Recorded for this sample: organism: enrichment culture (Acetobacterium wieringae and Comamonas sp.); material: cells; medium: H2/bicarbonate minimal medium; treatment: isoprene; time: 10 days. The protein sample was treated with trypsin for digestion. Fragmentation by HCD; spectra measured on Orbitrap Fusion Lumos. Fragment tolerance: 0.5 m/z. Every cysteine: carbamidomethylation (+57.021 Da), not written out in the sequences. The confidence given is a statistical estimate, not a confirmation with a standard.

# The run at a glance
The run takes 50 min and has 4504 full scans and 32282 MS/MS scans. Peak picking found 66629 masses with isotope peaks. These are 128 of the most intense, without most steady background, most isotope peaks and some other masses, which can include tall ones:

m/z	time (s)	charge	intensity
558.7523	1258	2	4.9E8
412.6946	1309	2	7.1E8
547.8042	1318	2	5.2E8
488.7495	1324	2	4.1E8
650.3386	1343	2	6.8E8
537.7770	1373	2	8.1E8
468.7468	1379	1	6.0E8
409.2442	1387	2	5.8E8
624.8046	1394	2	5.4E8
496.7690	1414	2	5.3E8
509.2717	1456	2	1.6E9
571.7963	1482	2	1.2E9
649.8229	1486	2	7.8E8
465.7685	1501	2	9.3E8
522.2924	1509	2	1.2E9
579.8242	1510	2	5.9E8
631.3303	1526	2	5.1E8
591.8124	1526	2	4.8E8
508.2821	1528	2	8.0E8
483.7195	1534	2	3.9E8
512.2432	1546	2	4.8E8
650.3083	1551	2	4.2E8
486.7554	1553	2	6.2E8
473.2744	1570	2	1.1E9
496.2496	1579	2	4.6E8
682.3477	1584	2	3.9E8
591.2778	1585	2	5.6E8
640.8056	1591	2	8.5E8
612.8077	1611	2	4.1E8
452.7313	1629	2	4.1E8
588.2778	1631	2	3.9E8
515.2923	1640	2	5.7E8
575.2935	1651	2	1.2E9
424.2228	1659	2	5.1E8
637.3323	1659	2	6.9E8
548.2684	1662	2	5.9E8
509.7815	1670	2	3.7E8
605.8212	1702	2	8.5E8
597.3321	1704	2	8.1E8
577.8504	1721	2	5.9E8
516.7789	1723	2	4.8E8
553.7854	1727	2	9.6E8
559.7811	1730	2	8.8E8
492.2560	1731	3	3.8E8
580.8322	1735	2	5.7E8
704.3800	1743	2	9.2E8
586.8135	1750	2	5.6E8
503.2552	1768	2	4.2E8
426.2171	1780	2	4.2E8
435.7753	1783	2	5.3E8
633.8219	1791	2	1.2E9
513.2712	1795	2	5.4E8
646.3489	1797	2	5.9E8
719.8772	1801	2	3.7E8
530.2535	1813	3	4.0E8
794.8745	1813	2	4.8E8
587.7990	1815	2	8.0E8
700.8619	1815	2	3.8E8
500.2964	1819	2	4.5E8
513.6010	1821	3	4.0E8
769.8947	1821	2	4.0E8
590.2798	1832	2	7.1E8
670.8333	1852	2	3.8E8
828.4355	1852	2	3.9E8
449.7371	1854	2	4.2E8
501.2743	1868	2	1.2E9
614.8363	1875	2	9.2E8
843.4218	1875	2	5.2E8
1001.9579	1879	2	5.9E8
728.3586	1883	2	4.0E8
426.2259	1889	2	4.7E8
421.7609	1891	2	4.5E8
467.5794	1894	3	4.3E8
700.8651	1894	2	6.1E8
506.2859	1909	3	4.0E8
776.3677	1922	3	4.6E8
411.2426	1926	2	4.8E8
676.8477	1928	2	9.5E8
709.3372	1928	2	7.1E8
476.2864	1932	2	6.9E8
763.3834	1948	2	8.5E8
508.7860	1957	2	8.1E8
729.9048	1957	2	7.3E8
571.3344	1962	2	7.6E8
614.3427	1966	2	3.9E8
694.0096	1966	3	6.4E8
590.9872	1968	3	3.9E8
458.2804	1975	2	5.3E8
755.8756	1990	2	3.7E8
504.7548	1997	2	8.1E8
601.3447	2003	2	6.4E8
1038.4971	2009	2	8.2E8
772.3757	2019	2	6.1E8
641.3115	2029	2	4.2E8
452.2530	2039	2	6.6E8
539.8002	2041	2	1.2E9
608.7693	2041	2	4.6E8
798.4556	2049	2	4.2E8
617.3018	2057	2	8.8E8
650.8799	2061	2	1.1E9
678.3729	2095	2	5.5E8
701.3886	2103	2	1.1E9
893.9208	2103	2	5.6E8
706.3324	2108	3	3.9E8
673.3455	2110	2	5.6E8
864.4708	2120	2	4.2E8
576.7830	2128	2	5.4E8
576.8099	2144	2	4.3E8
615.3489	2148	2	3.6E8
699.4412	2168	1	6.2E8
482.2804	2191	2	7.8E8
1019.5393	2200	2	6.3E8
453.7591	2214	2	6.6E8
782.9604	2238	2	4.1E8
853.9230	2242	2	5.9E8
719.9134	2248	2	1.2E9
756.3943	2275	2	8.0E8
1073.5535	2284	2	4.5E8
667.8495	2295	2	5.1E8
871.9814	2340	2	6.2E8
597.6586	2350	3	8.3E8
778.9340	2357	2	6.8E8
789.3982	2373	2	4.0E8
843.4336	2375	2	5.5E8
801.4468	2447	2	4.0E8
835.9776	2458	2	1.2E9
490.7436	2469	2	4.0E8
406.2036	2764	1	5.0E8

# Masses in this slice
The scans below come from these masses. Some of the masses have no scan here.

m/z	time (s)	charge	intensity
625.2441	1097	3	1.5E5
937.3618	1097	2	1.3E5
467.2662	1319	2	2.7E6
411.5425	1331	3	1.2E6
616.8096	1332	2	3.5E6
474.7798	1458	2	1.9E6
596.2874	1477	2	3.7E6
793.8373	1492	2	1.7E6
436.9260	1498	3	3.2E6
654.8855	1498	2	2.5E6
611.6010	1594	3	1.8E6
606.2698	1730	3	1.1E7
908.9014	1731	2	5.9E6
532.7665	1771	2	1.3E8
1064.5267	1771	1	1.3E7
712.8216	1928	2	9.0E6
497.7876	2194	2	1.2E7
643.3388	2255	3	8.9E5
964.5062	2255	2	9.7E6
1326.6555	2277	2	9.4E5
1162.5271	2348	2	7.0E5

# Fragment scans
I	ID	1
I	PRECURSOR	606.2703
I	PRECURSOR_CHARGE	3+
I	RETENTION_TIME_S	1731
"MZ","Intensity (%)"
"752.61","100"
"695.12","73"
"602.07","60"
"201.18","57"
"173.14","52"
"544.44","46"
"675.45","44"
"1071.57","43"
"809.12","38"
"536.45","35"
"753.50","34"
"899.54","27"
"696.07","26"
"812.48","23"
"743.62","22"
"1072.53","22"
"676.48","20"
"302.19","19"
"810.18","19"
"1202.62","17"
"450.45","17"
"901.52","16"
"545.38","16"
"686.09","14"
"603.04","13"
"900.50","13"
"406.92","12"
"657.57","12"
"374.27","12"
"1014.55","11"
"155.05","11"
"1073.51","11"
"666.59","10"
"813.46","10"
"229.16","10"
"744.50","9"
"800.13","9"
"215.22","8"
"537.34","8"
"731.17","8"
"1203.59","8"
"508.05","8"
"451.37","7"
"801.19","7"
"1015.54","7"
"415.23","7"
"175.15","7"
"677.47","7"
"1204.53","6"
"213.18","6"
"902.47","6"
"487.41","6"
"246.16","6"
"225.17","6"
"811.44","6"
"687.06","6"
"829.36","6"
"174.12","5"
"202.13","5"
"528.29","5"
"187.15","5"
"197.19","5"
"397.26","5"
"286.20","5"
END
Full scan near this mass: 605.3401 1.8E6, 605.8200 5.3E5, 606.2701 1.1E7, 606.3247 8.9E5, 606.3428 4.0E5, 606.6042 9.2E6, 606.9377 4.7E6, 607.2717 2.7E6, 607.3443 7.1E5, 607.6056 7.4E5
Assignment: AEIDGEMGDSHMGLQAR
Chance of being right: 99%
Fragment annotation: 752.61 (y14++), 695.12 (y13++), 602.07 (y11++), 201.18 (b2), 173.14 (a2), 544.44 (y5), 675.45 (y6), 1071.57 (y10), 809.12 (y15++), 536.45 (y10++), 899.54 (y8), 812.48 (y7), 743.62 (y14-H2O++), 1072.53 (y10 iso1), 676.48 (y6 iso1), 1202.62 (y11), 450.45 (y8++), 545.38 (y5 iso1), 686.09 (y13-H2O++), 900.50 (y8 iso1), 406.92 (y7++), 374.27 (y3), 1014.55 (y9), 666.59 (y12++), 813.46 (y7 iso1), 229.16 (y2-NH3), 800.13 (y15-H2O++), 215.22 (b4++), 1203.59 (y11 iso1), 508.05 (y9++), 1015.54 (y9 iso1), 175.15 (y1), 487.41 (y4), 246.16 (y2), 286.20 (a3)

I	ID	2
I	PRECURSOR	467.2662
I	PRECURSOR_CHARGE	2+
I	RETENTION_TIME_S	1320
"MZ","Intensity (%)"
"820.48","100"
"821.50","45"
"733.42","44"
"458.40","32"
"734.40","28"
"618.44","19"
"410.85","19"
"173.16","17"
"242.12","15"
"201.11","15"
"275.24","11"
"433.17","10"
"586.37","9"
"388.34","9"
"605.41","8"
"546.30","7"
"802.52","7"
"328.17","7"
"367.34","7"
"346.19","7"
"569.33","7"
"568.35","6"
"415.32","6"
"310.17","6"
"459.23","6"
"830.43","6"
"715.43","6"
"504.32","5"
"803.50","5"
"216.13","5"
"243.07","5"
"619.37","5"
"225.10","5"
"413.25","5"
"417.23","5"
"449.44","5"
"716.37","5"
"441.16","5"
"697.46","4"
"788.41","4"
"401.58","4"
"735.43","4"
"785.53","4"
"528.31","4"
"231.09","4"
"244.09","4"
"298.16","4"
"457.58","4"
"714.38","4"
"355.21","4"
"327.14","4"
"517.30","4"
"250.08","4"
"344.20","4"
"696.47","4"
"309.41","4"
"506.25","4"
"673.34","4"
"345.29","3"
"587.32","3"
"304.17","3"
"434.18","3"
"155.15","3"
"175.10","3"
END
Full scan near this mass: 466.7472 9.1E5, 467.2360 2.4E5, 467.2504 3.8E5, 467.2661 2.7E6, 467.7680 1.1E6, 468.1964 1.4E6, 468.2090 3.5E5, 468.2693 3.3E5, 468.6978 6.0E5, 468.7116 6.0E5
Assignment: LSDTEIKK
Chance of being right: 99%
Fragment annotation: 820.48 (y7), 821.50 (y7 iso1), 733.42 (y6), 458.40 (precursor-H2O++), 734.40 (y6 iso1), 618.44 (y5), 410.85 (y7++), 173.16 (a2), 201.11 (b2), 275.24 (y2), 388.34 (y3), 546.30 (b5), 802.52 (y7-H2O), 715.43 (y6-H2O), 619.37 (y5 iso1), 417.23 (b4), 528.31 (b5-H2O), 298.16 (b3-H2O), 517.30 (y4)

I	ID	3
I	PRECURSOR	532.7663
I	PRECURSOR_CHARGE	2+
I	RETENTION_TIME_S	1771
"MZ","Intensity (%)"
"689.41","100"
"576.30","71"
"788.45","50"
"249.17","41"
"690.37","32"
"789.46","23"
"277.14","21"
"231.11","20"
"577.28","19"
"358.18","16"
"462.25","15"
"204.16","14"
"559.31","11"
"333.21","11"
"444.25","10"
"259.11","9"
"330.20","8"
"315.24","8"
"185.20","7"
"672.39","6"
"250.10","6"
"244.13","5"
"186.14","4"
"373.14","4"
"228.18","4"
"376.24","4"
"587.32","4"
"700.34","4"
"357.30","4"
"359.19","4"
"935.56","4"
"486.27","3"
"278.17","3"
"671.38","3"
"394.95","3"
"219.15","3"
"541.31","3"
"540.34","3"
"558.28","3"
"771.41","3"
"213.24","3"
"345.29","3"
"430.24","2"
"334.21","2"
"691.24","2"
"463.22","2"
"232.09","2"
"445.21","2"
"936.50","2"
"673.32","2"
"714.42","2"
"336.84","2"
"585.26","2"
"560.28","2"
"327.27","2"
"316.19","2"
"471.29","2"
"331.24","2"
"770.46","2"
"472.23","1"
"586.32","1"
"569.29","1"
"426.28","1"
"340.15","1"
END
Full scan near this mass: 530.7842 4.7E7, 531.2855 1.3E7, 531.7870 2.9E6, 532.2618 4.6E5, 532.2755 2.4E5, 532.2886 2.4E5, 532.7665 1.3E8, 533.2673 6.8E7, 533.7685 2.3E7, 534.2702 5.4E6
Assignment: EFVLNEEGK
Chance of being right: 99%
Fragment annotation: 689.41 (y6), 576.30 (y5), 788.45 (y7), 249.17 (a2), 690.37 (y6 iso1), 789.46 (y7 iso1), 277.14 (b2), 577.28 (y5 iso1), 358.18 (b3-H2O), 462.25 (y4), 204.16 (y2), 559.31 (y5-NH3), 333.21 (y3), 444.25 (y4-H2O), 259.11 (b2-H2O), 315.24 (y3-H2O), 672.39 (y6-NH3), 376.24 (b3), 935.56 (y8), 671.38 (y6-H2O), 558.28 (y5-H2O), 771.41 (y7-NH3), 345.29 (y6++), 463.22 (y4 iso1), 936.50 (y8 iso1), 673.32 (y6-NH3 iso1), 714.42 (b6-H2O), 560.28 (y5-NH3 iso1), 471.29 (b4-H2O), 770.46 (y7-H2O)

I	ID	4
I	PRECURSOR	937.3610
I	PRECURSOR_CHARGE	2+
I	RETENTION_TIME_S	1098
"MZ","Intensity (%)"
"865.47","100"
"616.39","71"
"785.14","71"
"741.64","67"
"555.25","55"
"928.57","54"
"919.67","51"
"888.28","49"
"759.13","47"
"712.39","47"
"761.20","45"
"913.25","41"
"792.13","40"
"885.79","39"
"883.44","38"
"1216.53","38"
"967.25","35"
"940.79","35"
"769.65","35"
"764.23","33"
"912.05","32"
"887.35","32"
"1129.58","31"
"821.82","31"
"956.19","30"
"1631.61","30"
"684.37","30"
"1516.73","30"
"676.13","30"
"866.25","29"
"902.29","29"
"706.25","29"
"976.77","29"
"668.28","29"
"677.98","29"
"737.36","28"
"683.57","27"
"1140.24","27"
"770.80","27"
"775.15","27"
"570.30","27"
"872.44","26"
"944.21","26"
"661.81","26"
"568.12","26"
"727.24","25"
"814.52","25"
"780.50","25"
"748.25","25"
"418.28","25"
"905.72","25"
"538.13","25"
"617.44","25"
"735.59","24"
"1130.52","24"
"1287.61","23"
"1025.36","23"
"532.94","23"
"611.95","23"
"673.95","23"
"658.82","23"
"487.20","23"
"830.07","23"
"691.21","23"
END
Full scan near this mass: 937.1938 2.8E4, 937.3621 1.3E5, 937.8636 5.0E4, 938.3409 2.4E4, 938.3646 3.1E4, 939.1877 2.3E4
Assignment: NQDNDASSDQDEHNER
Chance of being right: 99%
Fragment annotation: 555.25 (y4), 928.57 (precursor-H2O++), 759.13 (y13++), 1216.53 (y10), 1129.58 (y9), 1631.61 (y14), 684.37 (y5), 1516.73 (y13), 570.30 (b5-NH3), 727.24 (b7-H2O), 418.28 (y3), 1130.52 (y9 iso1), 1287.61 (y11), 1025.36 (y8-NH3)

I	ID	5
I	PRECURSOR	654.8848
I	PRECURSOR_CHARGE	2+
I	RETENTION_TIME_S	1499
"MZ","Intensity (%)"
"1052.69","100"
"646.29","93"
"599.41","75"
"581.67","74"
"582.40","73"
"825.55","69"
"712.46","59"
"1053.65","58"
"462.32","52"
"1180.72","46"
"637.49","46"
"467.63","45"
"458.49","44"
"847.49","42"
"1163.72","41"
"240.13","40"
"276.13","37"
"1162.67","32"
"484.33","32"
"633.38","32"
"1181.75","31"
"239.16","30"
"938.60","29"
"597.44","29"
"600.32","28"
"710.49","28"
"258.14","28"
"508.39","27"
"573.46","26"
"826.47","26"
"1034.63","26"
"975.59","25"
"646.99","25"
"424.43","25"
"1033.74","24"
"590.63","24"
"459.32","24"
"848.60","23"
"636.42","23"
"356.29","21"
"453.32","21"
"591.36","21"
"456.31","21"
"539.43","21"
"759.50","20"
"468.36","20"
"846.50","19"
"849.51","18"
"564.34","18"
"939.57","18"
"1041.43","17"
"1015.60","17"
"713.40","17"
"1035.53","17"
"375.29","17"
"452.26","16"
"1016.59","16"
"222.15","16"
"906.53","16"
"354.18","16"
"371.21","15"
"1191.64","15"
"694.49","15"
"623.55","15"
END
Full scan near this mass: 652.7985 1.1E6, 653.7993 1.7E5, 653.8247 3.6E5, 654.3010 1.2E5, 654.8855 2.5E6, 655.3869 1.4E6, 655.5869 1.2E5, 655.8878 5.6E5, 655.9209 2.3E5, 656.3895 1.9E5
Assignment: KQNIIIHSVEK
Chance of being right: 99%
Fragment annotation: 1052.69 (y9), 646.29 (precursor-H2O++), 599.41 (y5), 825.55 (y7), 712.46 (y6), 1053.65 (y9 iso1), 462.32 (y4), 1180.72 (y10), 847.49 (b7), 240.13 (b2-NH3), 276.13 (y2), 1162.67 (b10), 484.33 (b4), 1181.75 (y10 iso1), 239.16 (b2-H2O), 938.60 (y8), 597.44 (b5), 600.32 (y5 iso1), 710.49 (b6), 826.47 (y7 iso1), 1034.63 (y9-H2O), 424.43 (b7++), 1033.74 (b9), 848.60 (b7 iso1), 456.31 (a4), 939.57 (y8 iso1), 1015.60 (b9-H2O), 713.40 (y6 iso1), 1035.53 (y9-H2O iso1), 375.29 (y3), 354.18 (b3-NH3), 371.21 (b3), 694.49 (y6-H2O)

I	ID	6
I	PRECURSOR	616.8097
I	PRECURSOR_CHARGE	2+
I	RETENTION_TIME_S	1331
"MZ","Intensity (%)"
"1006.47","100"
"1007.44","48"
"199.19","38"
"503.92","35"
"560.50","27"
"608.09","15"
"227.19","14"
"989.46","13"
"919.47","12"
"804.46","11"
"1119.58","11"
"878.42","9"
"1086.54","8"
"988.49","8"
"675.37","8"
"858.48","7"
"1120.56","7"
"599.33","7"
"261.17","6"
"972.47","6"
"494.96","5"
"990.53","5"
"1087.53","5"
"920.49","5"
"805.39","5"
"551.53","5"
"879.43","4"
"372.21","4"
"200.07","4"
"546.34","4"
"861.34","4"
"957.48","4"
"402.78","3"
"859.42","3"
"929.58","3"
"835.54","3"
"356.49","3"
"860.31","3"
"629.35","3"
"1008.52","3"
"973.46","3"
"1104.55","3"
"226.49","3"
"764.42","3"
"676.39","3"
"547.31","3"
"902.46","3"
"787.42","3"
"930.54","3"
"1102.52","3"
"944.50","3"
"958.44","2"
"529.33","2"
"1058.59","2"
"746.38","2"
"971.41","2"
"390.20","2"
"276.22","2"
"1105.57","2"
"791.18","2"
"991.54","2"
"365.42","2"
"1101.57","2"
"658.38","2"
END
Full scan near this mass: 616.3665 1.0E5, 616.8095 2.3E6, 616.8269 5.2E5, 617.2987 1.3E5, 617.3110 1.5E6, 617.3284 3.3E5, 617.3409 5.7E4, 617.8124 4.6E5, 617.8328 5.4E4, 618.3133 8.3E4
Assignment: LLSDEERENK
Chance of being right: 99%
Fragment annotation: 1006.47 (y8), 1007.44 (y8 iso1), 199.19 (a2), 503.92 (y8++), 560.50 (y9++), 608.09 (precursor-H2O++), 227.19 (b2), 989.46 (y8-NH3), 919.47 (y7), 804.46 (y6), 1119.58 (y9), 1086.54 (b9), 988.49 (y8-H2O), 675.37 (y5), 1120.56 (y9 iso1), 261.17 (y2), 972.47 (b8), 990.53 (y8-NH3 iso1), 1087.53 (b9 iso1), 920.49 (y7 iso1), 805.39 (y6 iso1), 372.21 (y3-H2O), 546.34 (y4), 402.78 (y6++), 973.46 (b8 iso1), 676.39 (y5 iso1), 902.46 (y7-NH3), 787.42 (y6-NH3), 1102.52 (y9-NH3), 944.50 (a8), 529.33 (y4-NH3), 390.20 (y3), 1101.57 (y9-H2O), 658.38 (y5-NH3)

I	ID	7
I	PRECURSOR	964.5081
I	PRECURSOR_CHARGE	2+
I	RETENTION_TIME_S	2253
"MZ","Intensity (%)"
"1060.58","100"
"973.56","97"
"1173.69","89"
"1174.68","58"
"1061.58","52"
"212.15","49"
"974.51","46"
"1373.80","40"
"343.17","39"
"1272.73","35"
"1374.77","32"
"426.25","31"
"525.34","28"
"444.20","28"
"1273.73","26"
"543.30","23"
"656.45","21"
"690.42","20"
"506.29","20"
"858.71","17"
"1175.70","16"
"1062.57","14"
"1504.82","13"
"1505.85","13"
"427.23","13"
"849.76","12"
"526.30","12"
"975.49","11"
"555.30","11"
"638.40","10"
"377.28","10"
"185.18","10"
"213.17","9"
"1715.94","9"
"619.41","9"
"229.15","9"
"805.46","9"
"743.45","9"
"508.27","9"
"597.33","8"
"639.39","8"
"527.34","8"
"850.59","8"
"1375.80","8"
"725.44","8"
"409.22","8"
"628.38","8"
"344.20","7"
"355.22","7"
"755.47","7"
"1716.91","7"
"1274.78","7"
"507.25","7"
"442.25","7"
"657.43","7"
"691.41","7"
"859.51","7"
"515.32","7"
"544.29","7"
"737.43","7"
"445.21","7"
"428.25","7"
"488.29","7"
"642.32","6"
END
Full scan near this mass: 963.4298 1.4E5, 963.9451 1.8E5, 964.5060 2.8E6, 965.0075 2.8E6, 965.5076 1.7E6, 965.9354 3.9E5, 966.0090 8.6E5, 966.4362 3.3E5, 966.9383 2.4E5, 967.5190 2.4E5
Assignment: VLPNMTVLSPADAIETEK
Chance of being right: 99%
Fragment annotation: 1060.58 (y10), 973.56 (y9), 1173.69 (y11), 1174.68 (y11 iso1), 1061.58 (y10 iso1), 974.51 (y9 iso1), 1373.80 (y13), 1272.73 (y12), 1374.77 (y13 iso1), 1273.73 (y12 iso1), 656.45 (b6), 690.42 (y6), 506.29 (y4), 858.71 (y16++), 1504.82 (y14), 1505.85 (y14 iso1), 555.30 (b5), 638.40 (b6-H2O), 377.28 (y3), 185.18 (a2), 213.17 (b2), 1715.94 (y16), 619.41 (y5), 805.46 (y7), 628.38 (a6), 755.47 (b7), 1716.91 (y16 iso1), 507.25 (y4 iso1), 657.43 (b6 iso1), 691.41 (y6 iso1), 737.43 (b7-H2O), 488.29 (y4-H2O)

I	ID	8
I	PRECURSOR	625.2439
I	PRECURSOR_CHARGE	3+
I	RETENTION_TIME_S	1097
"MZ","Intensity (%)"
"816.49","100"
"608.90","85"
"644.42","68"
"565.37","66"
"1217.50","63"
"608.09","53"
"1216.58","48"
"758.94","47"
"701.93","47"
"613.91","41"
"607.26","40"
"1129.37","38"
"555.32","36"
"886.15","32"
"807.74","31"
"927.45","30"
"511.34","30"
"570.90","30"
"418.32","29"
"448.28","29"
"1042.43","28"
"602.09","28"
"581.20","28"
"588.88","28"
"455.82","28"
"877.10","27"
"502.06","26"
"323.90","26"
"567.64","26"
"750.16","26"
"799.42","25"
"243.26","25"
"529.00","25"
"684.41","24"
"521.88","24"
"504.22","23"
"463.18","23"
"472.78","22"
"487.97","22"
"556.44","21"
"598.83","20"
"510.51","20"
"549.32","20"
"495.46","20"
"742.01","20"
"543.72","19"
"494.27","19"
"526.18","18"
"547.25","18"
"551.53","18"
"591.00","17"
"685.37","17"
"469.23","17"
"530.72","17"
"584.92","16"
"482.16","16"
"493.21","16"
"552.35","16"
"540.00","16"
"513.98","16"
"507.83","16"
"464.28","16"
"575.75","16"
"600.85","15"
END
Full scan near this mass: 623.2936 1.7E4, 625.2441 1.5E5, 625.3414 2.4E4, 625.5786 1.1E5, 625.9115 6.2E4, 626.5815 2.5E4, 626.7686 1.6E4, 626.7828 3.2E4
The same neutral mass as scan 4, at another charge and at about the same time. The peaks in common include scan 4's y3, y4, y5, y9, y10 and y13++.
Assignment: NQDNDASSDQDEHNER
Chance of being right: 99%
Fragment annotation: 816.49 (y14++), 608.90 (y10++), 644.42 (y11++), 565.37 (y9++), 1216.58 (y10), 758.94 (y13++), 701.93 (y12++), 1129.37 (y9), 555.32 (y4), 927.45 (y7), 418.32 (y3), 1042.43 (y8), 799.42 (y6), 243.26 (b2), 684.41 (y5), 521.88 (y8++)

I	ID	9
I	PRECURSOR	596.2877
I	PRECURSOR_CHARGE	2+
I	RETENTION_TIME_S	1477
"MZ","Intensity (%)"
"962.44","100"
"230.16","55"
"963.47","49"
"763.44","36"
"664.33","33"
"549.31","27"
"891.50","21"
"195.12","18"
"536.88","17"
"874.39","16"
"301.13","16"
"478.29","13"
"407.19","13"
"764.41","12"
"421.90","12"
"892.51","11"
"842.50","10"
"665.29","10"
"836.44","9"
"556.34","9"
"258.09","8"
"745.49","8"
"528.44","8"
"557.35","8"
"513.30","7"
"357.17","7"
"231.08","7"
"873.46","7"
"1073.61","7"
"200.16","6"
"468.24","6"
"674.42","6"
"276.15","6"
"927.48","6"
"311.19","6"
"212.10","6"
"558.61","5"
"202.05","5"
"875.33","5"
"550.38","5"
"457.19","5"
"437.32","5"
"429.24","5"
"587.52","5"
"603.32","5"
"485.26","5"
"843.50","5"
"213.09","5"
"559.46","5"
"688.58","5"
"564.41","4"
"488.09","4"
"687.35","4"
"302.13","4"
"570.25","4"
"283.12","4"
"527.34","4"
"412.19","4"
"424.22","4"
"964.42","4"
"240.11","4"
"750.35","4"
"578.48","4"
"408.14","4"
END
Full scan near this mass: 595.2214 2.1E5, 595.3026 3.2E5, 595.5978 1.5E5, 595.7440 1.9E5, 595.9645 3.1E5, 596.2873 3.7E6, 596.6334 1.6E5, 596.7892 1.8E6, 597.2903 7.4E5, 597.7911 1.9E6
Assignment: TQAQVDAAMEK
Chance of being right: 99%
Fragment annotation: 962.44 (y9), 230.16 (b2), 963.47 (y9 iso1), 763.44 (y7), 664.33 (y6), 549.31 (y5), 891.50 (y8), 536.88 (y10-H2O++), 874.39 (y8-NH3), 301.13 (b3), 478.29 (y4), 407.19 (y3), 764.41 (y7 iso1), 892.51 (y8 iso1), 665.29 (y6 iso1), 258.09 (y2-H2O), 745.49 (y7-H2O), 528.44 (b5), 873.46 (y8-H2O), 1073.61 (y10-NH3), 276.15 (y2), 212.10 (b2-H2O), 875.33 (y8-NH3 iso1), 550.38 (y5 iso1), 429.24 (b4), 283.12 (b3-H2O), 412.19 (b4-NH3), 408.14 (y3 iso1)

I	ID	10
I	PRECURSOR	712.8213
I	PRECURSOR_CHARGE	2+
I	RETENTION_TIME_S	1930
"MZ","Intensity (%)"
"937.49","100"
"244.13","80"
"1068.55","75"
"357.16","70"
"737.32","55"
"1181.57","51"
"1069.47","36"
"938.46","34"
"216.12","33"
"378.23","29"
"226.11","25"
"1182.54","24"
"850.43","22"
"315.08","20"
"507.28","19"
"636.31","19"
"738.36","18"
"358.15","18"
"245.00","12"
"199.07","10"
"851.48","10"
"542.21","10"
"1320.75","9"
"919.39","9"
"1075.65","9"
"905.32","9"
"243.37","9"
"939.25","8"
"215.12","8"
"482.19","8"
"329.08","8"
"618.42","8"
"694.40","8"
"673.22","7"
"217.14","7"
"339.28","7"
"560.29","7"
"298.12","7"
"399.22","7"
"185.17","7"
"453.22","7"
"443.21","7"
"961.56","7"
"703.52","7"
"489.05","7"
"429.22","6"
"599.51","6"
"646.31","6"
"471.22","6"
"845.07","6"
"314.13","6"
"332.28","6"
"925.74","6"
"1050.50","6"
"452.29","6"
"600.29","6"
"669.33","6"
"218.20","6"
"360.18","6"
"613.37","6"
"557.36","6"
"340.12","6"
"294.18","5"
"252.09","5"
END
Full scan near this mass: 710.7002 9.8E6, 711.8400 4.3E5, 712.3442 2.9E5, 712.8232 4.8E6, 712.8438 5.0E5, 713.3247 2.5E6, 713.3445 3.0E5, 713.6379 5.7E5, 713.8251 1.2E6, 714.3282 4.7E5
Assignment: NELMSLTEECAK
Chance of being right: 99%
Fragment annotation: 937.49 (y8), 244.13 (b2), 1068.55 (y9), 357.16 (b3), 737.32 (y6), 1181.57 (y10), 1069.47 (y9 iso1), 938.46 (y8 iso1), 216.12 (a2), 378.23 (y3), 226.11 (b2-H2O), 1182.54 (y10 iso1), 850.43 (y7), 507.28 (y4), 636.31 (y5), 738.36 (y6 iso1), 358.15 (b3 iso1), 851.48 (y7 iso1), 919.39 (y8-H2O), 339.28 (b3-H2O), 471.22 (b4-NH3), 1050.50 (y9-H2O), 218.20 (y2), 557.36 (b5-H2O)

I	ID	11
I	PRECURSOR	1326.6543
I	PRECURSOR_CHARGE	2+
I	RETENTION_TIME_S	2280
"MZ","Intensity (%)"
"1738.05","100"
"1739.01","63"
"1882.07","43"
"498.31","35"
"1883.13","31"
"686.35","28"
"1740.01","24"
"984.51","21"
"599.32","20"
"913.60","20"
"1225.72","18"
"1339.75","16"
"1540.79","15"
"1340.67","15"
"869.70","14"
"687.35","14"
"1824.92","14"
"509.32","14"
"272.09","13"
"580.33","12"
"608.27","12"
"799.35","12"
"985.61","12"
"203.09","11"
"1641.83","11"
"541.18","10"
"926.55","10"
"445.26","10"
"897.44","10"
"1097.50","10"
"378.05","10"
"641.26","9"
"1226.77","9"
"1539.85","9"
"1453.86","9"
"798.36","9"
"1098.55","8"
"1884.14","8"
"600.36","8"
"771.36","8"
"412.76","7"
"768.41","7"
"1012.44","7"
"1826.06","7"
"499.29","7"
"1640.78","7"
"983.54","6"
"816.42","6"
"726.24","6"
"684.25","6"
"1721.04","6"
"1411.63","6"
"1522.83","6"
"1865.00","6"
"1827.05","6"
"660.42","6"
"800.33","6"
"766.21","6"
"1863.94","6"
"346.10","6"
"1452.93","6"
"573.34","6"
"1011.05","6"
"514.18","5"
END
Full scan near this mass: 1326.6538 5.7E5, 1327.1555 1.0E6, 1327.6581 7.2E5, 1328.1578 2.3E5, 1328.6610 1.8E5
Assignment: VMVDYYGSPTSLNQLANISTPEPR
Chance of being right: 99%
Fragment annotation: 1738.05 (y16), 1739.01 (y16 iso1), 1882.07 (y18), 498.31 (y4), 1883.13 (y18 iso1), 686.35 (y6), 984.51 (y9), 599.32 (y5), 913.60 (y8), 1225.72 (y11), 1339.75 (y12), 1340.67 (y12 iso1), 869.70 (y16++), 687.35 (y6 iso1), 1824.92 (y17), 272.09 (y2), 580.33 (a5), 608.27 (b5), 799.35 (y7), 985.61 (y9 iso1), 203.09 (a2), 445.26 (b4), 897.44 (b8-H2O), 1097.50 (y10), 1226.77 (y11 iso1), 1539.85 (y14), 1098.55 (y10 iso1), 600.36 (y5 iso1), 771.36 (b6), 1012.44 (b9), 1826.06 (y17 iso1), 499.29 (y4 iso1), 1721.04 (y16-NH3), 1522.83 (y14-NH3), 1863.94 (y18-H2O), 1452.93 (y13)

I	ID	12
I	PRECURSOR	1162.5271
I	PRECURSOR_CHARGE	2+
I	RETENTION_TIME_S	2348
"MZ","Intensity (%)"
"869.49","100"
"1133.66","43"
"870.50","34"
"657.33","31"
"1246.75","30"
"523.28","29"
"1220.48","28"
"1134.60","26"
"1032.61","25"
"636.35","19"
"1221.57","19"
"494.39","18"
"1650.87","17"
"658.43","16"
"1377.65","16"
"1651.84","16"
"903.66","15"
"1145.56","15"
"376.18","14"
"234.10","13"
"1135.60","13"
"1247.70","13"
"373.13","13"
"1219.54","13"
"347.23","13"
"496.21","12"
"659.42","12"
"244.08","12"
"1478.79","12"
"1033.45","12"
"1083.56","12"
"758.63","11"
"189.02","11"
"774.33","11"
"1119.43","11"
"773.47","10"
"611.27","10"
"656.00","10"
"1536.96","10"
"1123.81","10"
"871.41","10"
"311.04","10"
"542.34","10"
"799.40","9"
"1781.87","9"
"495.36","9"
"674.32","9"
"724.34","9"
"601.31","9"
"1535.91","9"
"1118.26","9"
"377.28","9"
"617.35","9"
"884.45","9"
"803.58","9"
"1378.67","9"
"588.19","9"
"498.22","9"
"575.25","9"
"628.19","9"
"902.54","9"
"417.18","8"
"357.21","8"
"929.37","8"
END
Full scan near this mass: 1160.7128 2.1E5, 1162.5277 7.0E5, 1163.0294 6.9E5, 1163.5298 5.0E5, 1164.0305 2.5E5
Assignment: GMIDQEDGTMITYPDYFISK
Chance of being right: 99%
Fragment annotation: 869.49 (y7), 1133.66 (y9), 870.50 (y7 iso1), 657.33 (y5 or b6-NH3), 1246.75 (y10), 1134.60 (y9 iso1), 1032.61 (y8), 494.39 (y4), 1650.87 (y14), 1377.65 (y11), 1651.84 (y14 iso1), 234.10 (y2), 1247.70 (y10 iso1), 347.23 (y3), 1478.79 (y12), 1033.45 (y8 iso1), 189.02 (b2), 1536.96 (y13 iso1), 674.32 (b6), 1535.91 (y13), 1378.67 (y11 iso1), 417.18 (b4), 929.37 (b9-H2O)

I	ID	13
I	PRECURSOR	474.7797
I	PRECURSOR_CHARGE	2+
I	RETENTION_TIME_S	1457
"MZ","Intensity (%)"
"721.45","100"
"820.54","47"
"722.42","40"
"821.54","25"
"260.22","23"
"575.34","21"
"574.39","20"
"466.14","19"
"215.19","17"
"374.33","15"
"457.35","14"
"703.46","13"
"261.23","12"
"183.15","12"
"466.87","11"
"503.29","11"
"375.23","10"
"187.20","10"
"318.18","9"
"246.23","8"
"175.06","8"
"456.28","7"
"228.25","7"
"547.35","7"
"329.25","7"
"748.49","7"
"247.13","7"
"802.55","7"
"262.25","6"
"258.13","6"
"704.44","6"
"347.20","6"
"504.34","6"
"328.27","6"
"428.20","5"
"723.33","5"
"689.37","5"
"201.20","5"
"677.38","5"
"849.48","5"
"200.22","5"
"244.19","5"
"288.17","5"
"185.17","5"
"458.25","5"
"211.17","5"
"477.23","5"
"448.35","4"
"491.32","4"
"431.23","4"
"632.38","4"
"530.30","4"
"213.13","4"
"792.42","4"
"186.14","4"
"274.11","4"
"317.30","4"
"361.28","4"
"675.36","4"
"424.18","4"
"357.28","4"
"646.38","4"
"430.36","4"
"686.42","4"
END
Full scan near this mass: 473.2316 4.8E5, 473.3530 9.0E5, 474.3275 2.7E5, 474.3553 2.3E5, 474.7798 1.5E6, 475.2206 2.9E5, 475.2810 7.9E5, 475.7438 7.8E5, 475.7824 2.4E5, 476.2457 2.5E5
Assignment: KVFAEGAVK
Chance of being right: 99%
Fragment annotation: 721.45 (y7), 820.54 (y8), 722.42 (y7 iso1), 821.54 (y8 iso1), 575.34 (b5), 574.39 (y6), 466.14 (precursor-H2O++), 374.33 (y4), 703.46 (b7), 503.29 (y5), 246.23 (y2), 547.35 (a5), 200.22 (a2), 211.17 (b2-NH3), 632.38 (b6), 317.30 (y3), 361.28 (y7++), 686.42 (b7-NH3)

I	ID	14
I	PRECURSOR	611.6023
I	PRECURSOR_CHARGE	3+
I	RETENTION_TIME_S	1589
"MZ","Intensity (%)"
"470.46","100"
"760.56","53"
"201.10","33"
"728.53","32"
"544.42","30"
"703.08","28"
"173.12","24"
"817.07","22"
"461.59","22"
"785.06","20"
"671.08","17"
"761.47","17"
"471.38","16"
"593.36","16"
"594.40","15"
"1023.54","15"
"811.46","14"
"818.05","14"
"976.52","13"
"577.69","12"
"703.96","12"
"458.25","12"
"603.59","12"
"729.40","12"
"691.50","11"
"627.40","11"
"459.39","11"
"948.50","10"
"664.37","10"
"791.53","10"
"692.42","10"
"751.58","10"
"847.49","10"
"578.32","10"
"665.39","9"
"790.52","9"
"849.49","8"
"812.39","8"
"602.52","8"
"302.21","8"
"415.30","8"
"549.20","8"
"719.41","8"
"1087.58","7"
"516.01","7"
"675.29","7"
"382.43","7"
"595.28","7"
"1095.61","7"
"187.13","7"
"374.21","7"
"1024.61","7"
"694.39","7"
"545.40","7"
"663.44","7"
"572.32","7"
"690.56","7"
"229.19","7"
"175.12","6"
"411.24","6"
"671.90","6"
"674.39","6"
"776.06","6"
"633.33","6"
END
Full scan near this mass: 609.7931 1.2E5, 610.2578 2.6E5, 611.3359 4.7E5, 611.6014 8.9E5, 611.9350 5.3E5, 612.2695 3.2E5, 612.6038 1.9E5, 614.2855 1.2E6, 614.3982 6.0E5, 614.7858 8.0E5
Relative to scan 1, this peptide measures about 16.00 Da heavier. The peaks in common include that scan's b2, y1, y3 and y5. Moved by the same mass, divided by the ion's charge: scan 1's y6 to 691.50, y9++ to 516.01, y10 to 1087.58, y13++ to 703.08, y14++ to 760.56.
Assignment: AEIDGEMGDSHM[+15.9949]GLQAR
Chance of being right: 90%
Alternative assignments: AEIDGEM[+15.9949]GDSHMGLQAR (5%)
The doubt is over which residue is modified.
Fragment annotation (first sequence): 760.56 (y14++), 201.10 (b2), 728.53 (b7-H2O), 544.42 (y5), 703.08 (y13++), 173.12 (a2), 817.07 (y15++), 811.46 (y7-NH3), 458.25 (y8++ or a5), 729.40 (b7-H2O iso1), 691.50 (y6), 751.58 (y14-H2O++), 812.39 (y7-NH3 iso1), 1087.58 (y10), 516.01 (y9++), 374.21 (y3), 545.40 (y5 iso1), 229.19 (y2-NH3), 175.12 (y1), 411.24 (b4-H2O)

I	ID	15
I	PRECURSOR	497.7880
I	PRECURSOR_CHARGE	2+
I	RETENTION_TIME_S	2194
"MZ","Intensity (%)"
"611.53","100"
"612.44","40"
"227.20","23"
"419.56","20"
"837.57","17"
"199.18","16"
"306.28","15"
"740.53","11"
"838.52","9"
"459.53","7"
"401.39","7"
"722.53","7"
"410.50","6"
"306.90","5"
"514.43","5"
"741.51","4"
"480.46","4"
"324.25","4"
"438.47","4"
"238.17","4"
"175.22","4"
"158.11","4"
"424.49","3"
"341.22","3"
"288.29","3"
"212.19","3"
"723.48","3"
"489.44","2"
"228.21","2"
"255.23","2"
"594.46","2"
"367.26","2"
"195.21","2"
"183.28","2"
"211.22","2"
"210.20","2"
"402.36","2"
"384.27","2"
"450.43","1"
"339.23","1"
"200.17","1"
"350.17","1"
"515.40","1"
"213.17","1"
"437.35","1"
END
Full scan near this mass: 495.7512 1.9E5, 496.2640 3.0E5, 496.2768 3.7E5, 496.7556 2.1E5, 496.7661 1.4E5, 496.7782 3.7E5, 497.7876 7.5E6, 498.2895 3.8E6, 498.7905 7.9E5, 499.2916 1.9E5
Assignment: [+43.0058]-NPEPILLR
Chance of being right: 85%
Alternative assignments: something unlisted (15%)
Fragment annotation: 611.53 (y5), 612.44 (y5 iso1), 227.20 (a2), 419.56 (y7++), 837.57 (y7), 306.28 (y5++), 740.53 (y6), 838.52 (y7 iso1), 401.39 (y3), 722.53 (y6-H2O), 514.43 (y4), 741.51 (y6 iso1), 238.17 (b2-NH3), 175.22 (y1), 288.29 (y2), 255.23 (b2), 402.36 (y3 iso1), 515.40 (y4 iso1)

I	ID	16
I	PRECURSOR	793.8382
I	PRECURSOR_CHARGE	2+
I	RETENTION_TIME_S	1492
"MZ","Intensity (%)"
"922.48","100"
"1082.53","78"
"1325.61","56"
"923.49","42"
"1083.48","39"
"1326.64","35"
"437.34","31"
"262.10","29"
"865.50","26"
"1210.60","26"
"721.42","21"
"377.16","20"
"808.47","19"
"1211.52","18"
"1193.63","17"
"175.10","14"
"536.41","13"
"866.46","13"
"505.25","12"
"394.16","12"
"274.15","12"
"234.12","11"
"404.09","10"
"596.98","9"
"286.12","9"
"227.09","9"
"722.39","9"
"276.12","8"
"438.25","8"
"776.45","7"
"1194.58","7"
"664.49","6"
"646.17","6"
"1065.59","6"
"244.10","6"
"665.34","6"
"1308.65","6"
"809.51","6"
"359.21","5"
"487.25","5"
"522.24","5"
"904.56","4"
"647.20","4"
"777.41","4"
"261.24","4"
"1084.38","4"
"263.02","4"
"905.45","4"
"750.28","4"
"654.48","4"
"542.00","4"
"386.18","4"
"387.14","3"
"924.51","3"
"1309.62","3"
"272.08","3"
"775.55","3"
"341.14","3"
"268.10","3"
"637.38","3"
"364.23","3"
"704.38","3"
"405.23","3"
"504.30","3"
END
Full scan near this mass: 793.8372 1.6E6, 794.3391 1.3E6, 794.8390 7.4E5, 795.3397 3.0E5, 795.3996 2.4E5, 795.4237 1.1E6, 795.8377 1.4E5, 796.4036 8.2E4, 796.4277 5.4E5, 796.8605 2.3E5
Assignment: TCDQCGGSGQVYVR
Chance of being right: 99%
Fragment annotation: 922.48 (y9), 1082.53 (y10), 1325.61 (y12), 923.49 (y9 iso1), 1083.48 (y10 iso1), 1326.64 (y12 iso1), 437.34 (y3), 262.10 (b2), 865.50 (y8), 1210.60 (y11), 721.42 (y6), 377.16 (b3), 808.47 (y7), 1211.52 (y11 iso1), 1193.63 (y11-NH3), 175.10 (y1), 536.41 (y4), 866.46 (y8 iso1), 505.25 (b4), 274.15 (y2), 234.12 (a2), 596.98 (y11-H2O++), 438.25 (y3 iso1), 1194.58 (y11-NH3 iso1), 664.49 (y5), 1065.59 (y10-NH3), 244.10 (b2-H2O), 1308.65 (y12-NH3), 809.51 (y7 iso1), 359.21 (b3-H2O), 487.25 (b4-H2O), 904.56 (y9-H2O), 542.00 (y10++), 1309.62 (y12-NH3 iso1), 637.38 (a5)

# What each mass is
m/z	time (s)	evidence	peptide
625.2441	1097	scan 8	NQDNDASSDQDEHNER
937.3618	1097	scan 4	NQDNDASSDQDEHNER
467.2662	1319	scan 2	LSDTEIKK
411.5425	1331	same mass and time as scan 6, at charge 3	LLSDEERENK
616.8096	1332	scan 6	LLSDEERENK
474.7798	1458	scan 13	KVFAEGAVK
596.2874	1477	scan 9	TQAQVDAAMEK
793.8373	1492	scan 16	TCDQCGGSGQVYVR
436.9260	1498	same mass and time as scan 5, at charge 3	KQNIIIHSVEK
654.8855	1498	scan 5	KQNIIIHSVEK
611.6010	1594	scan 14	AEIDGEMGDSHM[+15.9949]GLQAR (site uncertain)
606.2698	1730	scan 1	AEIDGEMGDSHMGLQAR
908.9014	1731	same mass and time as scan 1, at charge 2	AEIDGEMGDSHMGLQAR
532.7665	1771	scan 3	EFVLNEEGK
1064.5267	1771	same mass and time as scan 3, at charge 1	EFVLNEEGK
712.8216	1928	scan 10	NELMSLTEECAK
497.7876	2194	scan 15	[+43.0058]-NPEPILLR
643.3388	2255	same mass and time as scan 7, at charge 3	VLPNMTVLSPADAIETEK
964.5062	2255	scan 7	VLPNMTVLSPADAIETEK
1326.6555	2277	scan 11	VMVDYYGSPTSLNQLANISTPEPR
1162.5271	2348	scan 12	GMIDQEDGTMITYPDYFISK